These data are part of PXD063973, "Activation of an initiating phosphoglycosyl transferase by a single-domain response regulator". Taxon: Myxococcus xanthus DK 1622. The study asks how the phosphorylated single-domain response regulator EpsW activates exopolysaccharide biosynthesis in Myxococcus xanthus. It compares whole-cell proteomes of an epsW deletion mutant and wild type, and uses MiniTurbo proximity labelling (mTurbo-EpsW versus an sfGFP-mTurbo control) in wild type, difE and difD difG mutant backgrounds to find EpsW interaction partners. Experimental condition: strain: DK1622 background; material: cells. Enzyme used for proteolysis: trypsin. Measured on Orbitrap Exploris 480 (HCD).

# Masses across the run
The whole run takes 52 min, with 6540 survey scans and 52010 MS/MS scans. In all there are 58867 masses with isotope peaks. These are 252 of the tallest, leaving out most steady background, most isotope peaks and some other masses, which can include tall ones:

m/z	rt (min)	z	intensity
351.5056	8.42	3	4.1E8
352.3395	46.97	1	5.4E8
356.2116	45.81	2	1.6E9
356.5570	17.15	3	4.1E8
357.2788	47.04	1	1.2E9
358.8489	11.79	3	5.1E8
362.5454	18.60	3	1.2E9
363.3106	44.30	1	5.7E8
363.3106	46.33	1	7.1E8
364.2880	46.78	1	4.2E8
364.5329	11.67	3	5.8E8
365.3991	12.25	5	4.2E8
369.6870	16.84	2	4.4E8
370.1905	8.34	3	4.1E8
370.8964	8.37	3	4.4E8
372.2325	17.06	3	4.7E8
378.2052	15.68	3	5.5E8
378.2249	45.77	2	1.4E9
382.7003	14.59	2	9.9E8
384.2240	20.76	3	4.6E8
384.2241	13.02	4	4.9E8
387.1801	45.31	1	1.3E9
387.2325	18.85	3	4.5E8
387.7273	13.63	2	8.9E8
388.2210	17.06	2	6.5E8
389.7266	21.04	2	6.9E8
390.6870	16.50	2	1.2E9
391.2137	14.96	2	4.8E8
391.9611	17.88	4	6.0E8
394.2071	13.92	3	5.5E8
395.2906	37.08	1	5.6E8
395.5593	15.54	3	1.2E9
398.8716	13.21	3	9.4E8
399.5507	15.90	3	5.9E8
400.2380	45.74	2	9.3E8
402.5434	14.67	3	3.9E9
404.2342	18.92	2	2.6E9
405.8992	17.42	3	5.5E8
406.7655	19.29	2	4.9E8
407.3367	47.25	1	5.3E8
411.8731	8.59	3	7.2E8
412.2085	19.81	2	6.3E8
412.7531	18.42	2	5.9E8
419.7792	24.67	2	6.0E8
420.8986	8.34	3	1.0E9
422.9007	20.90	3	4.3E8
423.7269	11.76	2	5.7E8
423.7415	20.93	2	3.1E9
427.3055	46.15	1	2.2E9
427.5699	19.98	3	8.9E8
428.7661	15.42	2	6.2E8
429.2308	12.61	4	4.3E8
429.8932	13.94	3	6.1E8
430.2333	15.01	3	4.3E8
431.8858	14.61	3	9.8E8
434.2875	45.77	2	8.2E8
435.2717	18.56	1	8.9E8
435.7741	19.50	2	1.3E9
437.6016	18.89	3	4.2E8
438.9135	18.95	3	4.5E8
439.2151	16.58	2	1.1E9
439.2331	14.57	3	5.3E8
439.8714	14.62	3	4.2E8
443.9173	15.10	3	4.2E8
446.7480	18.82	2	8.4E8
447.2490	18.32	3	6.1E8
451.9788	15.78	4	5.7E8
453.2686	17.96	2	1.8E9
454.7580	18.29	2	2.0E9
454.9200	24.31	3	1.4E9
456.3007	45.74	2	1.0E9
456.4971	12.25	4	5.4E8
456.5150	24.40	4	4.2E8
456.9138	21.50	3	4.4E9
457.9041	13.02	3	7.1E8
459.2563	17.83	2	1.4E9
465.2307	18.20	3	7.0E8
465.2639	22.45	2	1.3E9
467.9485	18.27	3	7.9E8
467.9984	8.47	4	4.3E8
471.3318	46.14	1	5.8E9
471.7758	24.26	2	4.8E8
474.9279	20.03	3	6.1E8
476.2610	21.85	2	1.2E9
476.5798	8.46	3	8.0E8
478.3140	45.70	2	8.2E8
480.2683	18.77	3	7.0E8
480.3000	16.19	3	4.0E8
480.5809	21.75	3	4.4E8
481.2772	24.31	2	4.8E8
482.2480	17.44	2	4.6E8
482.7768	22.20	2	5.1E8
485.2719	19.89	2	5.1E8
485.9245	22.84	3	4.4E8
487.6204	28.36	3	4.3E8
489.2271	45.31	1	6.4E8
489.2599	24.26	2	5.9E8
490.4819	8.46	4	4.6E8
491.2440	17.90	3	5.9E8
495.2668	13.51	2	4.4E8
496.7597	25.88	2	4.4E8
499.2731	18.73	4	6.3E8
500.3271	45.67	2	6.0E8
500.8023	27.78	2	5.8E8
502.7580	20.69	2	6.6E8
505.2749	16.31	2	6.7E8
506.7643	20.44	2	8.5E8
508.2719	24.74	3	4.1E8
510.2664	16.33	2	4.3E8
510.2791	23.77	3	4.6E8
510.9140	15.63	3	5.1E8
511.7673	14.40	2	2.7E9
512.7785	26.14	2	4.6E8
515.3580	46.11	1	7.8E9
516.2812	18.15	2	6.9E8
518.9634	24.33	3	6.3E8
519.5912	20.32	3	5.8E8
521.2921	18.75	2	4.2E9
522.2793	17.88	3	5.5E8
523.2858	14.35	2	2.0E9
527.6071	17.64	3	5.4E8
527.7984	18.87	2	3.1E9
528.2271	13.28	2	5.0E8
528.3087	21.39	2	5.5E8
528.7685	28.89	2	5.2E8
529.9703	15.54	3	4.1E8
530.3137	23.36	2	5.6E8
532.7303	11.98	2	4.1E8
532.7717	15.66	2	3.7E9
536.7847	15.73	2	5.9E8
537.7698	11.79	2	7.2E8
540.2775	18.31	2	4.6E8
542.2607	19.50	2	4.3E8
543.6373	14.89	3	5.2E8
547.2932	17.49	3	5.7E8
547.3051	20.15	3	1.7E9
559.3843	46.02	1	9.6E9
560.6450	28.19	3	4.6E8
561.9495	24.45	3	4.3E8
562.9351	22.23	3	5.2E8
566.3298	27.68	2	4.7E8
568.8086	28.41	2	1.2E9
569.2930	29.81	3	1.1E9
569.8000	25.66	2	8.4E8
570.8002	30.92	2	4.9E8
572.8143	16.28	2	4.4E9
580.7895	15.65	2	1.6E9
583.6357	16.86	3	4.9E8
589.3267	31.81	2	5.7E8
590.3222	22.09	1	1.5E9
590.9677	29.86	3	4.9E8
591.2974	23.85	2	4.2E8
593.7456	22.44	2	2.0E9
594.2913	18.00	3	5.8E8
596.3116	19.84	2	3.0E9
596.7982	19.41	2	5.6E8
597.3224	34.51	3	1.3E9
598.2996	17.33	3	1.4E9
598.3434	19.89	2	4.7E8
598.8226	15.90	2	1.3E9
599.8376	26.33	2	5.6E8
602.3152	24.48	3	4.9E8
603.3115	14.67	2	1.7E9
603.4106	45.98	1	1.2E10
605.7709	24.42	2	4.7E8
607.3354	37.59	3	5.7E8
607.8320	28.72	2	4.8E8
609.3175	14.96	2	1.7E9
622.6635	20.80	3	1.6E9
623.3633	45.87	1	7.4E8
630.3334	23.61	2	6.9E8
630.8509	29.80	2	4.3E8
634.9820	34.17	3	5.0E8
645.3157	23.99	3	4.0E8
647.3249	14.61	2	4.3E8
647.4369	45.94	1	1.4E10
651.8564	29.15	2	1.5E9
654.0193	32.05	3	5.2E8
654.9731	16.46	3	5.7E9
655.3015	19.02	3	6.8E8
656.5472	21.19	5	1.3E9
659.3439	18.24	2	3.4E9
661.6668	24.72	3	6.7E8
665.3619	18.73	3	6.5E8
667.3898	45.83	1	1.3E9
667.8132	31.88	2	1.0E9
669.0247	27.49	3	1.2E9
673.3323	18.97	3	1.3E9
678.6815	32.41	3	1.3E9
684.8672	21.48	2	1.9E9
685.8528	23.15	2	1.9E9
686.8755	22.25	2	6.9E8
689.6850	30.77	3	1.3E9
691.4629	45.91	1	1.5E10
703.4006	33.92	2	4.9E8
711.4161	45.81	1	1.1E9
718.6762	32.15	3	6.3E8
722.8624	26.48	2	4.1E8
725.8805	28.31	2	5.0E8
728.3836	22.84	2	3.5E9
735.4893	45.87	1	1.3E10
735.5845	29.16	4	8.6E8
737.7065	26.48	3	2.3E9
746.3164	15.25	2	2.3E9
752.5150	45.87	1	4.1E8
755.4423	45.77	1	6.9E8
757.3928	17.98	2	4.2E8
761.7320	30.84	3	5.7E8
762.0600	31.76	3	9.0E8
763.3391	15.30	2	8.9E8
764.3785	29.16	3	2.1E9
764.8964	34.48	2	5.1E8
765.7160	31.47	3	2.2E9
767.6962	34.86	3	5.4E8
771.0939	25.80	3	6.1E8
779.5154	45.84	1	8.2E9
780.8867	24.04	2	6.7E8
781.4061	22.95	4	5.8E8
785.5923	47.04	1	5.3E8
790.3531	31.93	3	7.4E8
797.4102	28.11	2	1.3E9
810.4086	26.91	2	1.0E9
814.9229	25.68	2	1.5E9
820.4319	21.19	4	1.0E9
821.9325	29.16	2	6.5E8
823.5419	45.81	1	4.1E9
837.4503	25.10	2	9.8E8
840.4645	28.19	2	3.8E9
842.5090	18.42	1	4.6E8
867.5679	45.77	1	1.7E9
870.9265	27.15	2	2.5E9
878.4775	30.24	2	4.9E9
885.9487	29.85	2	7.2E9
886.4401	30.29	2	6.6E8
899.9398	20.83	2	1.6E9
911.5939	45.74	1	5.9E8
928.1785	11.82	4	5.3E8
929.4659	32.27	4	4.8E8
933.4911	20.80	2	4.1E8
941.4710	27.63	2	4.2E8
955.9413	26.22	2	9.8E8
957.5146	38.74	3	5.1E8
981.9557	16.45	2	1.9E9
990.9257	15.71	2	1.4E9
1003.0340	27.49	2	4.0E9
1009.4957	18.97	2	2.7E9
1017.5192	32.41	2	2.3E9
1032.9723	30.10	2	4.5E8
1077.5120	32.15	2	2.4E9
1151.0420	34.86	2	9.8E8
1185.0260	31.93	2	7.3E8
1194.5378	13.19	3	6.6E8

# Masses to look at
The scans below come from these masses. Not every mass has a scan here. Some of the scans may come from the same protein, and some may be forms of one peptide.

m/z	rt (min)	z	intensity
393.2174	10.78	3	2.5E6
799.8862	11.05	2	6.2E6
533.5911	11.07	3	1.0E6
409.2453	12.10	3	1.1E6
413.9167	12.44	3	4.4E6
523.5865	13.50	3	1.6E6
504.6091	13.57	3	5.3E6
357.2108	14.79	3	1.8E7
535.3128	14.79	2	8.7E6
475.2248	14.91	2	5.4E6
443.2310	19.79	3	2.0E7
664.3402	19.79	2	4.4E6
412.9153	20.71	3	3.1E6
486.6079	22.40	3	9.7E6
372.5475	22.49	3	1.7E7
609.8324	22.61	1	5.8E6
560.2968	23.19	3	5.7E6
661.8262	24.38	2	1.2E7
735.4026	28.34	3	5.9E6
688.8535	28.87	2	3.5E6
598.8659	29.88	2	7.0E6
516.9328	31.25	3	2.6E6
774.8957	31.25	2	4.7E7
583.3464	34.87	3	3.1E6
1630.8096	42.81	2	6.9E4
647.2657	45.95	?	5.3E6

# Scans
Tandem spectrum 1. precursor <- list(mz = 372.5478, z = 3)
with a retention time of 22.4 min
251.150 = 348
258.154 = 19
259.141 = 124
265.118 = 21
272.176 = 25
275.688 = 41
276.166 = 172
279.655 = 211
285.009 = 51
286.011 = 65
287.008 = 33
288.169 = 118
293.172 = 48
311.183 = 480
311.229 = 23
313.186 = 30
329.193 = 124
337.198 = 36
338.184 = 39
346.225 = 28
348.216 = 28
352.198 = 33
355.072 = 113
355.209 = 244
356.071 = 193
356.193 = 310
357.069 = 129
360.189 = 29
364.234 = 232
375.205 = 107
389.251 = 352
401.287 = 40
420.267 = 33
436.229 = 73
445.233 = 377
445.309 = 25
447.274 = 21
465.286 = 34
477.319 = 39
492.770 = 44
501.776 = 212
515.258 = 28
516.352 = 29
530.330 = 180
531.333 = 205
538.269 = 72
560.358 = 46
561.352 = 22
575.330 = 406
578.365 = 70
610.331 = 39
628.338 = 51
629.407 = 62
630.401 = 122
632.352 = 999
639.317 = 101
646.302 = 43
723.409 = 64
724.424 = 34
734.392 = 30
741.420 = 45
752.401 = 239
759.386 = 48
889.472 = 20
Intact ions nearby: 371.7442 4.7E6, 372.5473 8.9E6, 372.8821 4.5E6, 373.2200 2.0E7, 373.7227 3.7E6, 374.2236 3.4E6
Leading candidate: LIHLTYMPK
Match probability: 99%
Fragment annotation: 346.225 -> b3-18; 352.198 -> int(HLT); 364.234 -> b3; 375.205 -> y3; 436.229 -> y7-18^2; 445.233 -> y7^2; 465.286 -> int(IHLT); 477.319 -> b4; 492.770 -> y8-18^2; 501.776 -> y8^2; 515.258 -> int(HLTY); 538.269 -> y4; 560.358 -> b5-18; 578.365 -> b5; 639.317 -> y5; 734.392 -> y6-18; 752.401 -> y6

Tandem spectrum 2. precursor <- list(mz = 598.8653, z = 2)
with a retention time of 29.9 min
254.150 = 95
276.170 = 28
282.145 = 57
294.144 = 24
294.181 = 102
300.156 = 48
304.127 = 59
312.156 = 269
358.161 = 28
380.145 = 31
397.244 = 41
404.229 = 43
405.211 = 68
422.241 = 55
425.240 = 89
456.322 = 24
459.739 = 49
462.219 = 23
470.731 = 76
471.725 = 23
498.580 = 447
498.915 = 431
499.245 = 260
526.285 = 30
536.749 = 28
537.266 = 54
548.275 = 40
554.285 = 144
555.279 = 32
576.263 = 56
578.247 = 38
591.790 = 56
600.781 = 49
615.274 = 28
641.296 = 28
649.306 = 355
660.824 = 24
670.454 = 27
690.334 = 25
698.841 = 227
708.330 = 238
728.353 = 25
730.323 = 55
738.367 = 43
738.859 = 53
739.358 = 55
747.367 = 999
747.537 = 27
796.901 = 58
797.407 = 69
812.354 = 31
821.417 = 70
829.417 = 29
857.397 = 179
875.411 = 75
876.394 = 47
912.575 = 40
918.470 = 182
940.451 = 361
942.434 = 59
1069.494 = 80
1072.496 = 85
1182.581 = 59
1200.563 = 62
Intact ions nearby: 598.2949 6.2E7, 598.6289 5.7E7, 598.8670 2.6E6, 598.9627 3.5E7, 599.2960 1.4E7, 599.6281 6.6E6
Leading candidate: GQVELLTPLVK
Match probability: 90%
Fragment annotation: 456.322 -> y4; 670.454 -> y6; 912.575 -> y8

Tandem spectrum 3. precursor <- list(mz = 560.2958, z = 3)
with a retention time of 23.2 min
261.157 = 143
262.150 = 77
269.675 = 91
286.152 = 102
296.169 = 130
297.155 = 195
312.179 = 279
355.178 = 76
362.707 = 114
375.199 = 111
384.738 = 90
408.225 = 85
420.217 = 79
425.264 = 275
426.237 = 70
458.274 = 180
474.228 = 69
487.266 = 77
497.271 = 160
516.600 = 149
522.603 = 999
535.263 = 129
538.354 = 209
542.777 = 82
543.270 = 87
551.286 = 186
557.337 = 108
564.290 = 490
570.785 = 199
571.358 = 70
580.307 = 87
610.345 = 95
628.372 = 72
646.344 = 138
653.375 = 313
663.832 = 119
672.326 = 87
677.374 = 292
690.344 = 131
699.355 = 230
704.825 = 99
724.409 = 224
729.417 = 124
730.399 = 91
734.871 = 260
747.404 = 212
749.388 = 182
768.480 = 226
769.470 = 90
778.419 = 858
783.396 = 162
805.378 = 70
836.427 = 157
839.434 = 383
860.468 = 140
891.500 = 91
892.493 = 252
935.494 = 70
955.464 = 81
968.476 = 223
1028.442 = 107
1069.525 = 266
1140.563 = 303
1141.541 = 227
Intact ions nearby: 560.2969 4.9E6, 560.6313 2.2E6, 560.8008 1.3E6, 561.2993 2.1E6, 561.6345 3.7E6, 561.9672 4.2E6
Leading candidate: IPAASVATEDADLLHR
Match probability: 99%
Fragment annotation: 269.675 -> y4^2; 312.179 -> y2; 362.707 -> y6^2; 420.217 -> y7^2; 425.264 -> y3; 426.237 -> int(PAASV); 497.271 -> int(PAASVA); 522.603 -> y15^3; 535.263 -> y9^2; 570.785 -> y10^2; 610.345 -> b7; 653.375 -> y5; 663.832 -> y12^2; 690.344 -> y13-18^2; 699.355 -> y13^2; 724.409 -> y6; 734.871 -> y14^2; 783.396 -> y15^2; 839.434 -> y7; 955.464 -> b10; 968.476 -> y8; 1069.525 -> y9; 1140.563 -> y10; 1141.541 -> b12

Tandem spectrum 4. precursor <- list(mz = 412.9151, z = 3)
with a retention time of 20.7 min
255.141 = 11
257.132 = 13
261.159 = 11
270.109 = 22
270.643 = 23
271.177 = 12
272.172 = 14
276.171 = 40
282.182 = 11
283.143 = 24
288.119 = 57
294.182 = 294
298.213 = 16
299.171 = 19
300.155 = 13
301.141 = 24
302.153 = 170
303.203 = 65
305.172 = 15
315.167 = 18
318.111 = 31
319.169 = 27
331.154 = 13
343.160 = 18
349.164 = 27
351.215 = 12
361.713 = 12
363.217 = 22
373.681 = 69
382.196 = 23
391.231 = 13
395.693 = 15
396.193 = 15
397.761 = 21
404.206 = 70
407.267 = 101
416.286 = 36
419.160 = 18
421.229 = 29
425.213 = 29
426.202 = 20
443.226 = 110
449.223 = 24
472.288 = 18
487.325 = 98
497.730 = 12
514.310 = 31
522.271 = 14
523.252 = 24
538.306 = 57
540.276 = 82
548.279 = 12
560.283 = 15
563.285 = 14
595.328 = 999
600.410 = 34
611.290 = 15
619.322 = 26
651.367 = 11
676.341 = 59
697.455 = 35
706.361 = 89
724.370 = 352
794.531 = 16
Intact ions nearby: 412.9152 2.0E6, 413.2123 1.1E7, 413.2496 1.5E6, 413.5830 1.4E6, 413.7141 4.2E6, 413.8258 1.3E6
Leading candidate: DAKQPPLALVGK
Match probability: 99%
Fragment annotation: 270.643 -> b5^2; 303.203 -> y3; 315.167 -> b3; 319.169 -> b6^2; 397.761 -> y8^2; 416.286 -> y4; 425.213 -> b4-18; 426.202 -> b4-17; 443.226 -> b4; 487.325 -> y5; 522.271 -> b5-18; 523.252 -> b5-17; 540.276 -> b5; 600.410 -> y6; 619.322 -> b6-18; 697.455 -> y7
Likely interfering peptide: TEGMLFK (2+), giving 288.119 -> b3; 294.182 -> y2; 407.267 -> y3; 419.160 -> b4; 538.306 -> y4; 595.328 -> y5; 724.370 -> y6

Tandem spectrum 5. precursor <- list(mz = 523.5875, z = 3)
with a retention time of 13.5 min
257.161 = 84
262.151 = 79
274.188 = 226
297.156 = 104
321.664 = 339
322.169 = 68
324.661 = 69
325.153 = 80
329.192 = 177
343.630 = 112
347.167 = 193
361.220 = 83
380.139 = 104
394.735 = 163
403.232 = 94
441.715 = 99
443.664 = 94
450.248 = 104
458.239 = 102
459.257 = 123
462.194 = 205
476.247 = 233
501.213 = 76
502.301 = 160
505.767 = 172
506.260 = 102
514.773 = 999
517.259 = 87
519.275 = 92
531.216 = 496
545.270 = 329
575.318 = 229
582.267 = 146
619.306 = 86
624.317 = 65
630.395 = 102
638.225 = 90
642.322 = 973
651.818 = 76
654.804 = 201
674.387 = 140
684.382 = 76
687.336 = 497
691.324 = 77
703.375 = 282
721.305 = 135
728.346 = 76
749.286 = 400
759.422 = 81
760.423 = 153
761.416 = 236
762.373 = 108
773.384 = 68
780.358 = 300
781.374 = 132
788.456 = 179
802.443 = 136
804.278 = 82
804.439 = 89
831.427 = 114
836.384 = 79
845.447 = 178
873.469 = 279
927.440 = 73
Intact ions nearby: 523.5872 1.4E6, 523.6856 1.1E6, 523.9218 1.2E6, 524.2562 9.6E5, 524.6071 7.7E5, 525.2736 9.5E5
Leading candidate: TPHTGATNFPSEGPR
Match probability: 90%
Fragment annotation: 321.664 -> y6^2; 324.661 -> b7-18^2; 329.192 -> y3; 458.239 -> y4; 545.270 -> y5; 624.317 -> y6-18; 642.322 -> y6; 780.358 -> b8; 927.440 -> b9
Likely interfering peptide: ENVQVDVSR (2+), giving 262.151 -> y2; 361.220 -> y3; 476.247 -> y4; 575.318 -> y5; 703.375 -> y6; 802.443 -> y7

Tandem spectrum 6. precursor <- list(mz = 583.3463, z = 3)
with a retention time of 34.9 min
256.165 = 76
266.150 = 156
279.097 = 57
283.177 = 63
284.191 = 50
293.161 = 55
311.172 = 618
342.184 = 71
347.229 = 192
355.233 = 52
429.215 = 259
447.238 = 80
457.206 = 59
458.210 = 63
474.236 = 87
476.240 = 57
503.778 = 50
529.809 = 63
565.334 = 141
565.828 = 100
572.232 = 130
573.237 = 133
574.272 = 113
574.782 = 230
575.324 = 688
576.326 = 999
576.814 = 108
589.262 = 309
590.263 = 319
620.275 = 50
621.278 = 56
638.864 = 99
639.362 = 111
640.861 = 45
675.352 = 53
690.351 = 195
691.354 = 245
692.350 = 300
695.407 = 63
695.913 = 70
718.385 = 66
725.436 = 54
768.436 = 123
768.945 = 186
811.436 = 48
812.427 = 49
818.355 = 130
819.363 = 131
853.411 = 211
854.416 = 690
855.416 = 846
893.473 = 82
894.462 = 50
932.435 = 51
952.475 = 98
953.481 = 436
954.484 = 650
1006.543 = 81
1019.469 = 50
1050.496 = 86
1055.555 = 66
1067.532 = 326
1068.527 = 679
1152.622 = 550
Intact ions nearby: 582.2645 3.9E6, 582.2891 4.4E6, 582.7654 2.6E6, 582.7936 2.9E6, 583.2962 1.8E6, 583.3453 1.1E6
Leading candidate: VIAALKPPFPVHAFIGA
Match probability: 75%
Not ruled out: other (prob. 25%)
Fragment annotation: 284.191 -> b3; 355.233 -> b4; 576.814 -> y11^2; 640.861 -> y12^2; 768.436 -> y15^2; 768.945 -> y15^2 M+1; 811.436 -> y8; 1055.555 -> y10; 1152.622 -> y11

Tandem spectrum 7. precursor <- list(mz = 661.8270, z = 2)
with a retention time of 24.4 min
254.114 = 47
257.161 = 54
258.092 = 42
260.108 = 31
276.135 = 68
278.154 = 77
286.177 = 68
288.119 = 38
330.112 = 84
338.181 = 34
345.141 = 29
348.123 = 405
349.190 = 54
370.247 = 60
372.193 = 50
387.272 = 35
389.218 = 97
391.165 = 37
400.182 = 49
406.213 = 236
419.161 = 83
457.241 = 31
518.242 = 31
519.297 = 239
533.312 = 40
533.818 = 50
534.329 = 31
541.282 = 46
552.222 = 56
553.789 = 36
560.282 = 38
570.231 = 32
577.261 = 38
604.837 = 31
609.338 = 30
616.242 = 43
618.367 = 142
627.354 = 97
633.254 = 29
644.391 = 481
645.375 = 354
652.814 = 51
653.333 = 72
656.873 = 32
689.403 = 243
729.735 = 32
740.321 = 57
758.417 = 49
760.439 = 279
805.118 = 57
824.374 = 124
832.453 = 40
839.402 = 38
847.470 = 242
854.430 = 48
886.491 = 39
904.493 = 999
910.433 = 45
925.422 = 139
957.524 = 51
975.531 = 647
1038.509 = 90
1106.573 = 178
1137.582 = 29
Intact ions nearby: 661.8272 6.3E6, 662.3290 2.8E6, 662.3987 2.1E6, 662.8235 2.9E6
Leading candidate: TDMAGSAAVLGAMK
Match probability: 99%
Fragment annotation: 260.108 -> int(MAG); 278.154 -> y2; 330.112 -> b3-18; 348.123 -> b3; 349.190 -> y3; 391.165 -> a4; 406.213 -> y4; 419.161 -> b4; 519.297 -> y5; 553.789 -> y12^2; 616.242 -> b7-18; 618.367 -> y6; 689.403 -> y7; 760.439 -> y8; 847.470 -> y9; 886.491 -> y10-18; 904.493 -> y10; 957.524 -> y11-18; 975.531 -> y11; 1106.573 -> y12
Likely interfering peptide: SVVLTGAMTGMTR (2+), giving 286.177 -> b3; 824.374 -> y8; 925.422 -> y9; 1038.509 -> y10; 1137.582 -> y11

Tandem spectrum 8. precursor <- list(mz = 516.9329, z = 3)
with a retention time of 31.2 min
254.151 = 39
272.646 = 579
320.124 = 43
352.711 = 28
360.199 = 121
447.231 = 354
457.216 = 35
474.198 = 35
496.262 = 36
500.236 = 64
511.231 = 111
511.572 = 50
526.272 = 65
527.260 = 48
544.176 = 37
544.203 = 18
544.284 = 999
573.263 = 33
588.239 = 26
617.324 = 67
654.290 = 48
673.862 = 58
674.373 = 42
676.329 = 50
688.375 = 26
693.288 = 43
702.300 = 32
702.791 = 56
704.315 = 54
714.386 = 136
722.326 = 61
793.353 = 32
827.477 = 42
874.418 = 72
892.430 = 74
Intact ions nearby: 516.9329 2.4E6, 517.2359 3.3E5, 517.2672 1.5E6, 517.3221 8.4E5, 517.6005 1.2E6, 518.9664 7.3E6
Leading candidate: ATFGDVMLGIPSGGAR
Match probability: 90%
Fragment annotation: 272.646 -> y6^2; 320.124 -> int(FGD); 360.199 -> y4; 447.231 -> y5; 474.198 -> b5-18; 526.272 -> y6-18; 527.260 -> y6-17; 544.284 -> y6; 573.263 -> b6-18; 704.315 -> b7-18; 714.386 -> y8; 722.326 -> b7; 827.477 -> y9; 874.418 -> b9-18; 892.430 -> b9

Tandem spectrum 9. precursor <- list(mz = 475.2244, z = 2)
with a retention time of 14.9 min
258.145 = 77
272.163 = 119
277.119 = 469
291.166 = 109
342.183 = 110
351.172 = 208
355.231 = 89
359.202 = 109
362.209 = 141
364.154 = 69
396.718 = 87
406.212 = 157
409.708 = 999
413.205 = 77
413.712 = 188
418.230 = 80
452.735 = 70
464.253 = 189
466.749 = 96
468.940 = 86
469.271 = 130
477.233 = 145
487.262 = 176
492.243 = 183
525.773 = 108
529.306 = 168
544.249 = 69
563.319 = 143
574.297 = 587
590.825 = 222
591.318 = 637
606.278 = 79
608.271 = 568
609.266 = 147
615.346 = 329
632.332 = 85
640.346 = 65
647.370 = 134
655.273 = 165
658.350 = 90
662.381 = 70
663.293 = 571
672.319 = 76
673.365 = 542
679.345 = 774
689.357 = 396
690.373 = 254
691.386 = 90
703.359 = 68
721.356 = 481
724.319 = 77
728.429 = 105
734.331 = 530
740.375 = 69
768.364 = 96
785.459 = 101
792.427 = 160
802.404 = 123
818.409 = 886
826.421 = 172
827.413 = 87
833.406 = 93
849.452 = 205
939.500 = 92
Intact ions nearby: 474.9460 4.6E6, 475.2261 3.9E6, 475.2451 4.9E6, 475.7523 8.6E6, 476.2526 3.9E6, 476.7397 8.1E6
Leading candidate: MPISDMQK
Match probability: 90%
Fragment annotation: 258.145 -> y2-17; 342.183 -> b3; 406.212 -> y3; 409.708 -> y7^2; 413.205 -> int(PISD); 544.249 -> b5; 608.271 -> y5; 721.356 -> y6; 818.409 -> y7
Likely interfering peptide: KTDFVVAGEDAGSK (3+), giving 291.166 -> y3; 477.233 -> y5; 492.243 -> b4; 591.318 -> b5; 606.278 -> y6; 663.293 -> y7; 734.331 -> y8; 833.406 -> y9

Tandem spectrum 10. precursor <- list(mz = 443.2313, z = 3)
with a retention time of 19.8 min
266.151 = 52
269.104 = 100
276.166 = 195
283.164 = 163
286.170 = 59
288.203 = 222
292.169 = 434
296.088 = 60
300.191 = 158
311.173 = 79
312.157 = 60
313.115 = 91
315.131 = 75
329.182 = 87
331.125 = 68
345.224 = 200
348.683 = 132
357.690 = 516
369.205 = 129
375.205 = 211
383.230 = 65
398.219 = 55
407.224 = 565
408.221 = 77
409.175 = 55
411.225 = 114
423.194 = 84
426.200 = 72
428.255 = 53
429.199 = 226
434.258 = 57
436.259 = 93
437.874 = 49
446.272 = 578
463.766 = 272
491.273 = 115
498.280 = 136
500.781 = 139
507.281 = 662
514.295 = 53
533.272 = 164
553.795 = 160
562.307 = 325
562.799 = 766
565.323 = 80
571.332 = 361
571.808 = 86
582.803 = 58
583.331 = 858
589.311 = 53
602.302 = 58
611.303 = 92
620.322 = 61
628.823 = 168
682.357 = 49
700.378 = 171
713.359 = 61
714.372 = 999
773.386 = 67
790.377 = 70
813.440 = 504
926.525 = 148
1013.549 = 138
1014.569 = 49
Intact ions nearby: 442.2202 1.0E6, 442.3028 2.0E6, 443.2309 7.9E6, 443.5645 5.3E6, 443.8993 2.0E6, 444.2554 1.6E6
Leading candidate: ADQSLVMHTLGR
Match probability: 99%
Fragment annotation: 269.104 -> int(MH); 283.164 -> y5-18^2; 292.169 -> y5^2; 300.191 -> int(SLV); 311.173 -> int(QSL-18); 313.115 -> int(DQS-18); 315.131 -> b3; 329.182 -> int(QSL); 331.125 -> int(DQS); 345.224 -> y3; 348.683 -> y6-18^2; 357.690 -> y6^2; 398.219 -> y7-18^2; 407.224 -> y7^2; 446.272 -> y4; 463.766 -> y8^2; 498.280 -> y9-18^2; 507.281 -> y9^2; 562.307 -> y10-18^2; 562.799 -> y10-17^2; 565.323 -> y5-18; 583.331 -> y5; 628.823 -> y11^2; 714.372 -> y6; 813.440 -> y7; 926.525 -> y8; 1013.549 -> y9

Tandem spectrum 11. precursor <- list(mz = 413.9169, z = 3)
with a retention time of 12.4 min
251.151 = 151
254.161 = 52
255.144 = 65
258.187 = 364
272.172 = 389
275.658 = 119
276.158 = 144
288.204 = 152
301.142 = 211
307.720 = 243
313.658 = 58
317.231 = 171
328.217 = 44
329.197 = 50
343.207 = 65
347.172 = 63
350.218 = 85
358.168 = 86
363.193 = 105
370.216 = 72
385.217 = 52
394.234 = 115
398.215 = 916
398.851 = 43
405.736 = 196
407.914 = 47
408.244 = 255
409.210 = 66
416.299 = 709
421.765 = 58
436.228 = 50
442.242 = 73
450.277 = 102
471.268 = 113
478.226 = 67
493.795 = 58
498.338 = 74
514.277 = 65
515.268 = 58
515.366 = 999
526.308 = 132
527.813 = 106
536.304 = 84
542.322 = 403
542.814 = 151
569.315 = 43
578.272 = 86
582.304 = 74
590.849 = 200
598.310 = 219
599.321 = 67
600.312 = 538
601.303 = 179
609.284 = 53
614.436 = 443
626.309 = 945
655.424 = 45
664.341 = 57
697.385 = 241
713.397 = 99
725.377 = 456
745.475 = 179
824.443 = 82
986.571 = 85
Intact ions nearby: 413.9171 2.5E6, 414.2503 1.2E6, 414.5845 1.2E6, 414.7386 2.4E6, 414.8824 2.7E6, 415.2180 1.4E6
Leading candidate: RPSGPMVVVK[+14.0157]R
Match probability: 75%
Not ruled out: RPSGPMVVVKR[+14.0157] (prob. 15%)
Localization is not certain.
Fragment annotation (top candidate): 254.161 -> b2; 258.187 -> y4^2; 307.720 -> y5^2; 313.658 -> b6^2; 317.231 -> y2; 363.193 -> b7^2; 398.215 -> b4; 407.914 -> p-18^3; 408.244 -> p-17^3; 416.299 -> y3; 421.765 -> y7^2; 450.277 -> y8^2; 493.795 -> y9^2; 498.338 -> y4-17; 515.366 -> y4; 526.308 -> int(PMVVV); 542.322 -> y10^2; 598.310 -> a6; 609.284 -> b6-17; 614.436 -> y5; 626.309 -> b6; 697.385 -> a7; 725.377 -> b7; 745.475 -> y6; 824.443 -> b8

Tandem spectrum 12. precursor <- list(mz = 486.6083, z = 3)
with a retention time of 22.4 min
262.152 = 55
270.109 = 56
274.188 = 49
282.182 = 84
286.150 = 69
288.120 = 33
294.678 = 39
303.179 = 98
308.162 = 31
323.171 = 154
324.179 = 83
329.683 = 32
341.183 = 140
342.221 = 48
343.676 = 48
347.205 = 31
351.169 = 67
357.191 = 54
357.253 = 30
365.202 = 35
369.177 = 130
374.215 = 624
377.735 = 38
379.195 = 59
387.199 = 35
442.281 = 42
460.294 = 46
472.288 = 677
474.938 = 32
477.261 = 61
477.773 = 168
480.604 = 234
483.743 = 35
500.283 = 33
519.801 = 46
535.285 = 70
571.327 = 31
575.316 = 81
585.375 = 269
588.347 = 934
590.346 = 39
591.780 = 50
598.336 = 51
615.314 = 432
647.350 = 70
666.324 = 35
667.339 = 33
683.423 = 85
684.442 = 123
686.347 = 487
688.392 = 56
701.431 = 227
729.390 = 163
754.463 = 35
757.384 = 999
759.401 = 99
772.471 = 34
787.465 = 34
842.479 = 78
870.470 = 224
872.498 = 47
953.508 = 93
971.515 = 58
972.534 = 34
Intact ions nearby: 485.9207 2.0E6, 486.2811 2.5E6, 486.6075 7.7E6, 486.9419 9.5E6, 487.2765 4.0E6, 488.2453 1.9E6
Leading candidate: TRELDAALTLAQR
Match probability: 99%
Fragment annotation: 286.150 -> y2-17; 294.678 -> y5^2; 303.179 -> y2; 308.162 -> b5^2; 343.676 -> b6^2; 357.191 -> y3-17; 374.215 -> y3; 377.735 -> y7-18^2; 379.195 -> b7^2; 387.199 -> b3; 472.288 -> a4; 477.261 -> b9-18^2; 480.604 -> p-18^3; 500.283 -> b4; 571.327 -> y5-17; 588.347 -> y5; 615.314 -> b5; 683.423 -> y6-18; 686.347 -> b6; 701.431 -> y6; 729.390 -> a7; 754.463 -> y7-18; 757.384 -> b7; 772.471 -> y7; 842.479 -> a8; 870.470 -> b8; 953.508 -> b9-18; 971.515 -> b9

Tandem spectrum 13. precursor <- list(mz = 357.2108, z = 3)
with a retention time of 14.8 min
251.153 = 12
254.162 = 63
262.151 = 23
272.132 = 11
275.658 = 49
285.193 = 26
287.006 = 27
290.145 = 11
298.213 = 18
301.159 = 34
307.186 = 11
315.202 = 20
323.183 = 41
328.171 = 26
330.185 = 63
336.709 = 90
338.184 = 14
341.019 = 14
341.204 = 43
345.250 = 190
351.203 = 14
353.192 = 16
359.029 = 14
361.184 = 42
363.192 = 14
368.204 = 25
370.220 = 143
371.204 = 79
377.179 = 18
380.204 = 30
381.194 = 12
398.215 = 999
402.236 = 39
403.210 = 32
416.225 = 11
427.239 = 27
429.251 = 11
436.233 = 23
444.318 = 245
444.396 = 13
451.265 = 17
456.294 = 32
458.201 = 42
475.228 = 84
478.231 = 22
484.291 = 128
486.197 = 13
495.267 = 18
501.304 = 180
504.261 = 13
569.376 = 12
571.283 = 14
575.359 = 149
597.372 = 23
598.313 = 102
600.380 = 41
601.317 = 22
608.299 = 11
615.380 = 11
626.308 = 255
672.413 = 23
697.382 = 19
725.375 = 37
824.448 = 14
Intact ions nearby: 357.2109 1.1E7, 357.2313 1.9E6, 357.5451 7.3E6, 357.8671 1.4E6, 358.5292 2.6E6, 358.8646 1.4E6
Leading candidate: RPSGPMVVVK
Match probability: 99%
Fragment annotation: 254.162 -> b2; 298.213 -> int(VVV); 323.183 -> b3-18; 328.171 -> int(PMV); 330.185 -> int(MVV); 336.709 -> y6^2; 345.250 -> y3; 363.192 -> b7^2; 370.220 -> a4; 380.204 -> b4-18; 398.215 -> b4; 427.239 -> int(PMVV); 429.251 -> int(MVVV); 444.318 -> y4; 495.267 -> b5; 575.359 -> y5; 598.313 -> a6; 608.299 -> b6-18; 626.308 -> b6; 672.413 -> y6; 697.382 -> a7; 725.375 -> b7; 824.448 -> b8
Likely interfering peptide: VRDLLNADR (3+), giving 290.145 -> y2; 361.184 -> y3; 371.204 -> b3; 475.228 -> y4; 484.291 -> b4; 597.372 -> b5

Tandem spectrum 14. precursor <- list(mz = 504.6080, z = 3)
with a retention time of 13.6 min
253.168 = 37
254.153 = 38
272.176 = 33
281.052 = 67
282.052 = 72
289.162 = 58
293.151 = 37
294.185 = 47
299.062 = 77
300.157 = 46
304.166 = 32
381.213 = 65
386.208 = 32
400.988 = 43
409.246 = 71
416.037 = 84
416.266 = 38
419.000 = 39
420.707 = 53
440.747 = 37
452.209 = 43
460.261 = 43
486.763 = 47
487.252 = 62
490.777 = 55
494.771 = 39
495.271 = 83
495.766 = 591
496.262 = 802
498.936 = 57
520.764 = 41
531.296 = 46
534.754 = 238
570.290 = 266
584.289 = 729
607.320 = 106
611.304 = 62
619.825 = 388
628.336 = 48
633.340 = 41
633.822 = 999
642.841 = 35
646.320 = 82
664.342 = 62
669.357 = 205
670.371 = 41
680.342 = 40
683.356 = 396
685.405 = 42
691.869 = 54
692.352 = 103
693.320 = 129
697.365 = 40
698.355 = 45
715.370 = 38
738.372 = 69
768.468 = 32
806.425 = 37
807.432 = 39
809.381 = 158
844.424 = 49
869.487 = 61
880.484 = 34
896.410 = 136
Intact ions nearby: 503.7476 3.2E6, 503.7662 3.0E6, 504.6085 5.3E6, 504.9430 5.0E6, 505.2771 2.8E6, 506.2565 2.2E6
Leading candidate: GGGDRRPSGPMVVVK
Match probability: 90%
Fragment annotation: 300.157 -> b6^2; 420.707 -> b9^2; 498.936 -> p-17^3; 534.754 -> b11^2; 584.289 -> b12^2; 633.822 -> b13^2; 683.356 -> b14^2

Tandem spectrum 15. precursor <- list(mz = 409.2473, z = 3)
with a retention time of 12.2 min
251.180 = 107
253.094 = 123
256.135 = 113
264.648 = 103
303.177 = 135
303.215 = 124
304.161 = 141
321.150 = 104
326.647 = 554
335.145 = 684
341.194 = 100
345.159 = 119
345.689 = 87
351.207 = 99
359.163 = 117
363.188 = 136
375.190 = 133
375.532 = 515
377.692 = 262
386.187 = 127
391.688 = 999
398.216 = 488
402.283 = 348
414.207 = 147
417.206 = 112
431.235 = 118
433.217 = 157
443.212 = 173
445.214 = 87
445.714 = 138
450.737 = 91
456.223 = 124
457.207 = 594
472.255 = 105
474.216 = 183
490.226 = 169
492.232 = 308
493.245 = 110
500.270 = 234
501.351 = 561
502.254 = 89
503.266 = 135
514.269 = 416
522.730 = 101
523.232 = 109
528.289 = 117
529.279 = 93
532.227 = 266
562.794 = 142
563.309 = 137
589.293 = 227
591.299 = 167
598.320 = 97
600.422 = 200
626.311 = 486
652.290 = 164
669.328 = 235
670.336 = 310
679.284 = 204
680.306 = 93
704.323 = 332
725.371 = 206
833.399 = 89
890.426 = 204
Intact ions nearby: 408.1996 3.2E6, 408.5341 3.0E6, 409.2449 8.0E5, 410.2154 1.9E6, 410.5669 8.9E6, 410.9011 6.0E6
Compared with scan 13, this peptide measures about 156.11 Da heavier. Recurring here: scan 13's b4 and b6. Moved by the same mass: that scan's y3 to 501.351 (y4 here), y4 to 600.422 (y5 here).
Leading candidate: RPSGPMVVVKR
Match probability: 90%
Fragment annotation: 251.180 -> y4^2; 303.215 -> y2; 341.194 -> b3; 398.216 -> b4; 402.283 -> y3; 501.351 -> y4; 600.422 -> y5; 626.311 -> b6
Likely interfering peptide: HEAGHHLMMVEDTK (4+), giving 363.188 -> y3; 492.232 -> y4; 532.227 -> b5; 591.299 -> y5

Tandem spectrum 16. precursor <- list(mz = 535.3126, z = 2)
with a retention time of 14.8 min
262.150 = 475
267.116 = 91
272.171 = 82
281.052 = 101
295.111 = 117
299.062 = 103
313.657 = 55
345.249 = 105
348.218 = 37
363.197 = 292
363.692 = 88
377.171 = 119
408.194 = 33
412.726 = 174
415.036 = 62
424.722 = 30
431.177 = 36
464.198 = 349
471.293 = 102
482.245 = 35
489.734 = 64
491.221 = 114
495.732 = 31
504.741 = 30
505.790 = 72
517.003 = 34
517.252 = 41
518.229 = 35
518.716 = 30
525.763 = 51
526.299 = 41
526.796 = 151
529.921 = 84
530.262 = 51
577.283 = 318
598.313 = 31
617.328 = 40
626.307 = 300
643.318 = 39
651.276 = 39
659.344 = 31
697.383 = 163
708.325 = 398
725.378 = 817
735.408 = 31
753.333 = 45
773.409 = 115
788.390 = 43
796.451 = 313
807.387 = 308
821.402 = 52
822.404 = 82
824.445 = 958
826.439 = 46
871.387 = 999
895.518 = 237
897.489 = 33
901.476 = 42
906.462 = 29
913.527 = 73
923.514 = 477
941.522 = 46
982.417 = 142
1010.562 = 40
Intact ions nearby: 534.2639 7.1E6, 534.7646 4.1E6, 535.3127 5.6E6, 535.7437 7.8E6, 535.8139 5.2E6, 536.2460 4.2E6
The same neutral mass as scan 13, at another charge and at about the same time. The peaks in common include scan 13's b6, b7, b7^2, b8 and y3.
Leading candidate: RPSGPMVVVK
Match probability: 95%
Fragment annotation: 313.657 -> b6^2; 345.249 -> y3; 363.197 -> b7^2; 412.726 -> b8^2; 526.796 -> p-17^2; 598.313 -> a6; 626.307 -> b6; 697.383 -> a7; 725.378 -> b7; 796.451 -> a8; 824.445 -> b8; 895.518 -> a9; 913.527 -> y9; 923.514 -> b9
Likely interfering peptide: AQYMISDDK (2+), giving 464.198 -> y4; 577.283 -> y5; 708.325 -> y6; 871.387 -> y7

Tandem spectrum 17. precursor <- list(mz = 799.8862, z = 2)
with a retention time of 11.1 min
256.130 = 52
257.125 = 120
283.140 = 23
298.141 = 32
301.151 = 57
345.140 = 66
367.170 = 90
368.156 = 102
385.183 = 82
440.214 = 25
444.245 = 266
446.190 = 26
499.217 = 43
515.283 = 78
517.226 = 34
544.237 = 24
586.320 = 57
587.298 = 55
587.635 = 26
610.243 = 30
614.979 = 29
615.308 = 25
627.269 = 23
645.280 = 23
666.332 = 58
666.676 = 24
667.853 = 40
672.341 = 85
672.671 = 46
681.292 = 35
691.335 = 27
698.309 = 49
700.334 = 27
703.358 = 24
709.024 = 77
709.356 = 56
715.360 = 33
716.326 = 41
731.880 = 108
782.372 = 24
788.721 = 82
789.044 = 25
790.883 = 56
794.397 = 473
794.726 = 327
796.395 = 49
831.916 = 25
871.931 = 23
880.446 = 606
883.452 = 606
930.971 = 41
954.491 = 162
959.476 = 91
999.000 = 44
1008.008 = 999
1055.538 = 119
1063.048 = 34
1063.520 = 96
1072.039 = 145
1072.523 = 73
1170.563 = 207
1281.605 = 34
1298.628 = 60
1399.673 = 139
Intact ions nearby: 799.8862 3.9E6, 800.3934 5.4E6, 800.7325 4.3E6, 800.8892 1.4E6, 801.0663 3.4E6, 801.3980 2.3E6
Leading candidate: AQTQDTAPAEAAPEAK
Match probability: 99%
Fragment annotation: 283.140 -> b3-18; 298.141 -> int(PAE); 301.151 -> b3; 345.140 -> int(TQD); 440.214 -> int(PAEAA); 444.245 -> y4; 446.190 -> int(TQDT); 515.283 -> y5; 544.237 -> b5; 586.320 -> y6; 627.269 -> b6-18; 645.280 -> b6; 691.335 -> y14-18^2; 698.309 -> b7-18; 700.334 -> y14^2; 715.360 -> y7; 716.326 -> b7; 790.883 -> p-18^2; 883.452 -> y9; 954.491 -> y10; 1055.538 -> y11; 1170.563 -> y12; 1281.605 -> y13-17; 1298.628 -> y13; 1399.673 -> y14

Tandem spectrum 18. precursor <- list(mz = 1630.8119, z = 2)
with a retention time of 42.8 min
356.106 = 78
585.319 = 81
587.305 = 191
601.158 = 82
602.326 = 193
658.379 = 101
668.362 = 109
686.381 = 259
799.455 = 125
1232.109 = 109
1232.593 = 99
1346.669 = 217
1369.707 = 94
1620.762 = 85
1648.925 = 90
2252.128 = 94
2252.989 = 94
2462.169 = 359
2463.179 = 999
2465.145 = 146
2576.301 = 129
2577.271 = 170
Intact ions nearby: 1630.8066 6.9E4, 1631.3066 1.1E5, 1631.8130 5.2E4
Leading candidate: TSGDLLVIPLFEGELGDSAPSSLSSADGALEGR
Match probability: 60%
Not ruled out: other (prob. 40%)
Fragment annotation: 587.305 -> b6; 602.326 -> y6; 658.379 -> a7; 668.362 -> b7-18; 686.381 -> b7; 799.455 -> b8; 1232.593 -> y13-17; 1346.669 -> y14; 2462.169 -> y25; 2463.179 -> y25 M+1

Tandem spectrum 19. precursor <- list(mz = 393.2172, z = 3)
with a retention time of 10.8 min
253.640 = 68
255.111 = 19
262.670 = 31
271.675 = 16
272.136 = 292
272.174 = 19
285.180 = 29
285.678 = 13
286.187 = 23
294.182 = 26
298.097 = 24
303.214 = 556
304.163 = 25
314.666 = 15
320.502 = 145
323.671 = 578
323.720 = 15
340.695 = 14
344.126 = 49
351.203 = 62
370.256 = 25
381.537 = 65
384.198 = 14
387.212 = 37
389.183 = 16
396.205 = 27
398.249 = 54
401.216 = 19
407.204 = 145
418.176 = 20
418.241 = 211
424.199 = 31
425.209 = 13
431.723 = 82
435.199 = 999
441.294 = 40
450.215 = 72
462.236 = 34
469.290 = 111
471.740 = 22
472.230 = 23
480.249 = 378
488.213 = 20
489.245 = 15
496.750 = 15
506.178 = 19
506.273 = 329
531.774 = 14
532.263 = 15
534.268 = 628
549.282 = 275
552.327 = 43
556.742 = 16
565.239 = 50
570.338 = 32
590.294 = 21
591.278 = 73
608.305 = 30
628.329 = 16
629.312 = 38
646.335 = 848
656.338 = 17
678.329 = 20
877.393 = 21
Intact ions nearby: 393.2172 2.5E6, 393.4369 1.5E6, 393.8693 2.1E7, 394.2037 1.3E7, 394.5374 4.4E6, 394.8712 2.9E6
Leading candidate: LRGAATQEGFK
Match probability: 90%
Fragment annotation: 294.182 -> y2; 340.695 -> b7-18^2; 351.203 -> y3; 370.256 -> a4; 387.212 -> p-18^3; 398.249 -> b4; 441.294 -> a5; 462.236 -> y4-18; 469.290 -> b5; 480.249 -> y4; 552.327 -> b6-18; 570.338 -> b6; 590.294 -> y5-18; 591.278 -> y5-17; 608.305 -> y5
Likely interfering peptide: RDYVPMDKR (3+), giving 272.136 -> b2; 303.214 -> y2; 418.241 -> y3; 435.199 -> b3; 534.268 -> b4; 549.282 -> y4; 646.335 -> y5; 877.393 -> b7

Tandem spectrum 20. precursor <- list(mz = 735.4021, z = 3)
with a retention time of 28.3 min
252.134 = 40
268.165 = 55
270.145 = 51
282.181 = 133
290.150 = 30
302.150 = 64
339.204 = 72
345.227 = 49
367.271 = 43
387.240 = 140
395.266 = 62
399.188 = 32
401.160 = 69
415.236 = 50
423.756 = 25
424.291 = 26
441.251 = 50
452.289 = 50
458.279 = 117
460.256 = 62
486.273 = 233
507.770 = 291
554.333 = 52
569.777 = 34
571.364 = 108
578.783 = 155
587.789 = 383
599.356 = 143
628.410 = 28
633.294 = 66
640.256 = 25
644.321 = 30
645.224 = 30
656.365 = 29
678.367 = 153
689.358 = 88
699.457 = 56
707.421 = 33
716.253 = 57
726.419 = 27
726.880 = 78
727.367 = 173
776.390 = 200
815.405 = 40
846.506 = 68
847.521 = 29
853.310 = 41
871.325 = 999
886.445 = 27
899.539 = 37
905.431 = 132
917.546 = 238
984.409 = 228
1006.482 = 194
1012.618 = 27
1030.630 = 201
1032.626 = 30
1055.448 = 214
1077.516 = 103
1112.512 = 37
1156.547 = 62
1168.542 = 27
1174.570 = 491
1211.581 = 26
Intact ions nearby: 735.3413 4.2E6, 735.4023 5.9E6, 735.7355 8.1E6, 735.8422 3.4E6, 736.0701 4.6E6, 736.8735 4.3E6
Leading candidate: LKVTSVAFALPATESTQDAVR
Match probability: 99%
Fragment annotation: 252.134 -> int(PAT-18); 270.145 -> int(PAT); 282.181 -> int(ALP); 290.150 -> int(AFA); 345.227 -> y3; 399.188 -> int(PATE); 423.756 -> b8^2; 424.291 -> b4-18; 460.256 -> y4; 578.783 -> y11-18^2; 587.789 -> y11^2; 689.358 -> y6; 776.390 -> y7; 846.506 -> b8; 899.539 -> b9-18; 905.431 -> y8; 917.546 -> b9; 1006.482 -> y9; 1012.618 -> b10-18; 1030.630 -> b10; 1077.516 -> y10; 1174.570 -> y11
Likely interfering peptide: FGPIAIPEEDGGMH (2+), giving 302.150 -> b3; 401.160 -> y4; 415.236 -> b4; 486.273 -> b5; 599.356 -> b6; 871.325 -> y8; 984.409 -> y9; 1055.448 -> y10

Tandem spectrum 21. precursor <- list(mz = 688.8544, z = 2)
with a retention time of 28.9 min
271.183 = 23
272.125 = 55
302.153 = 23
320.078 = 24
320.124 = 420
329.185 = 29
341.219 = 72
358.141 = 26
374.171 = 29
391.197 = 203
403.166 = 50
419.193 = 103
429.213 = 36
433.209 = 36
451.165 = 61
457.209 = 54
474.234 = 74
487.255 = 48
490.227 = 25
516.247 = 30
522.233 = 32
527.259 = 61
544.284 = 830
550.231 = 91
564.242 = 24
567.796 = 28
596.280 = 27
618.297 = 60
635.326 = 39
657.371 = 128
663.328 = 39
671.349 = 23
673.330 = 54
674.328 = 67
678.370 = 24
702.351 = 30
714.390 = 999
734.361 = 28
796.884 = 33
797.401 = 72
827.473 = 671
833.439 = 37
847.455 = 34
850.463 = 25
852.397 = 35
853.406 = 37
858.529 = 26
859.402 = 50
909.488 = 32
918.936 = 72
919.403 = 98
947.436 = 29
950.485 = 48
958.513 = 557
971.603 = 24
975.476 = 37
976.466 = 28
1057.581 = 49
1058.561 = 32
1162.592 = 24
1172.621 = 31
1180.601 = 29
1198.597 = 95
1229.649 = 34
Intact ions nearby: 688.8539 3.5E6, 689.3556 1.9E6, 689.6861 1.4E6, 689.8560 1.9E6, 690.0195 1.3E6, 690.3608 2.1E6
Relative to scan 8, the neutral mass is about 172.08 Da lighter. Shared peaks include that scan's y6, y8 and y9. Moved by the same mass: that scan's b7 to 550.231 (b5 here).
Leading candidate: FGDVMLGIPSGGAR
Match probability: 99%
Fragment annotation: 272.125 -> int(GDV); 302.153 -> int(MLG); 320.124 -> b3; 329.185 -> y7^2; 391.197 -> a4; 403.166 -> int(GDVM); 419.193 -> b4; 429.213 -> y5-18; 527.259 -> y6-17; 544.284 -> y6; 550.231 -> b5; 635.326 -> a6; 657.371 -> y7; 663.328 -> b6; 714.390 -> y8; 827.473 -> y9; 833.439 -> b8; 958.513 -> y10; 1057.581 -> y11; 1172.621 -> y12; 1229.649 -> y13

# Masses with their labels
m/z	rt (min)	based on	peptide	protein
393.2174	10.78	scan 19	LRGAATQEGFK	pepA
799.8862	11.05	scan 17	AQTQDTAPAEAAPEAK	pepA
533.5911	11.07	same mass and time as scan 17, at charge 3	AQTQDTAPAEAAPEAK	pepA
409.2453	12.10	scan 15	RPSGPMVVVKR	30S ribosomal protein S1 (A0AAE6KWN0)
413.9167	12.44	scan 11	RPSGPMVVVK[+14.0157]R (site uncertain)	30S ribosomal protein S1 (A0AAE6KWN0)
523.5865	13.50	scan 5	TPHTGATNFPSEGPR	Carboxypeptidase Q (Q1DG40)
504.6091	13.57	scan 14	GGGDRRPSGPMVVVK	30S ribosomal protein S1 (A0AAE6KWN0)
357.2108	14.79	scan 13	RPSGPMVVVK	30S ribosomal protein S1 (A0AAE6KWN0)
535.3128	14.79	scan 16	RPSGPMVVVK	30S ribosomal protein S1 (A0AAE6KWN0)
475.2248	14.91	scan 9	MPISDMQK	pepA
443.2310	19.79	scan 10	ADQSLVMHTLGR	pepA
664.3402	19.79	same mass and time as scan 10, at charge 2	ADQSLVMHTLGR	pepA
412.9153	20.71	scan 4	DAKQPPLALVGK	pepA
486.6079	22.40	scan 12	TRELDAALTLAQR	pepA
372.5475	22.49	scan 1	LIHLTYMPK	pepA
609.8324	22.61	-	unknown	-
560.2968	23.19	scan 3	IPAASVATEDADLLHR	Carboxypeptidase Q (Q1DG40)
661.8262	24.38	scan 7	TDMAGSAAVLGAMK	pepA
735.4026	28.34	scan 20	LKVTSVAFALPATESTQDAVR	pepA
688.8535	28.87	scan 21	FGDVMLGIPSGGAR	30S ribosomal protein S1 (A0AAE6KWN0)
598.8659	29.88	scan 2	GQVELLTPLVK	Acyl-CoA dehydrogenase (Q1D3D6)
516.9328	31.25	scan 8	ATFGDVMLGIPSGGAR	30S ribosomal protein S1 (A0AAE6KWN0)
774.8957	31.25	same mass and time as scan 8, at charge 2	ATFGDVMLGIPSGGAR	30S ribosomal protein S1 (A0AAE6KWN0)
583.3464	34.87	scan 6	VIAALKPPFPVHAFIGA (uncertain)	pepA, if the peptide is right
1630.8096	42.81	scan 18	TSGDLLVIPLFEGELGDSAPSSLSSADGALEGR (uncertain)	pepA, if the peptide is right
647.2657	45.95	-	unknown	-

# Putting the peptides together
- Scans 1, 4, 7, 9, 10, 12, 17, 19 and 20: 9 peptides of Probable cytosol aminopeptidase (pepA, Q1D2K4). These scans cover residues 46-56, 59-70, 106-126, 170-182, 250-258, 262-273, 295-308, 423-430 and 504-519 of its 531 residues. Scans 6 and 18 may belong here too.
- Scans 3 and 5: 2 peptides of Carboxypeptidase Q (MXAN_0100, Q1DG40). These scans cover residues 220-250 of its 501 residues.
- Scans 8, 11, 13, 14, 15, 16 and 21: 5 peptides of 30S ribosomal protein S1 (BHS09_17520, A0AAE6KWN0). These scans cover residues 8-23 and 73-88 of its 647 residues.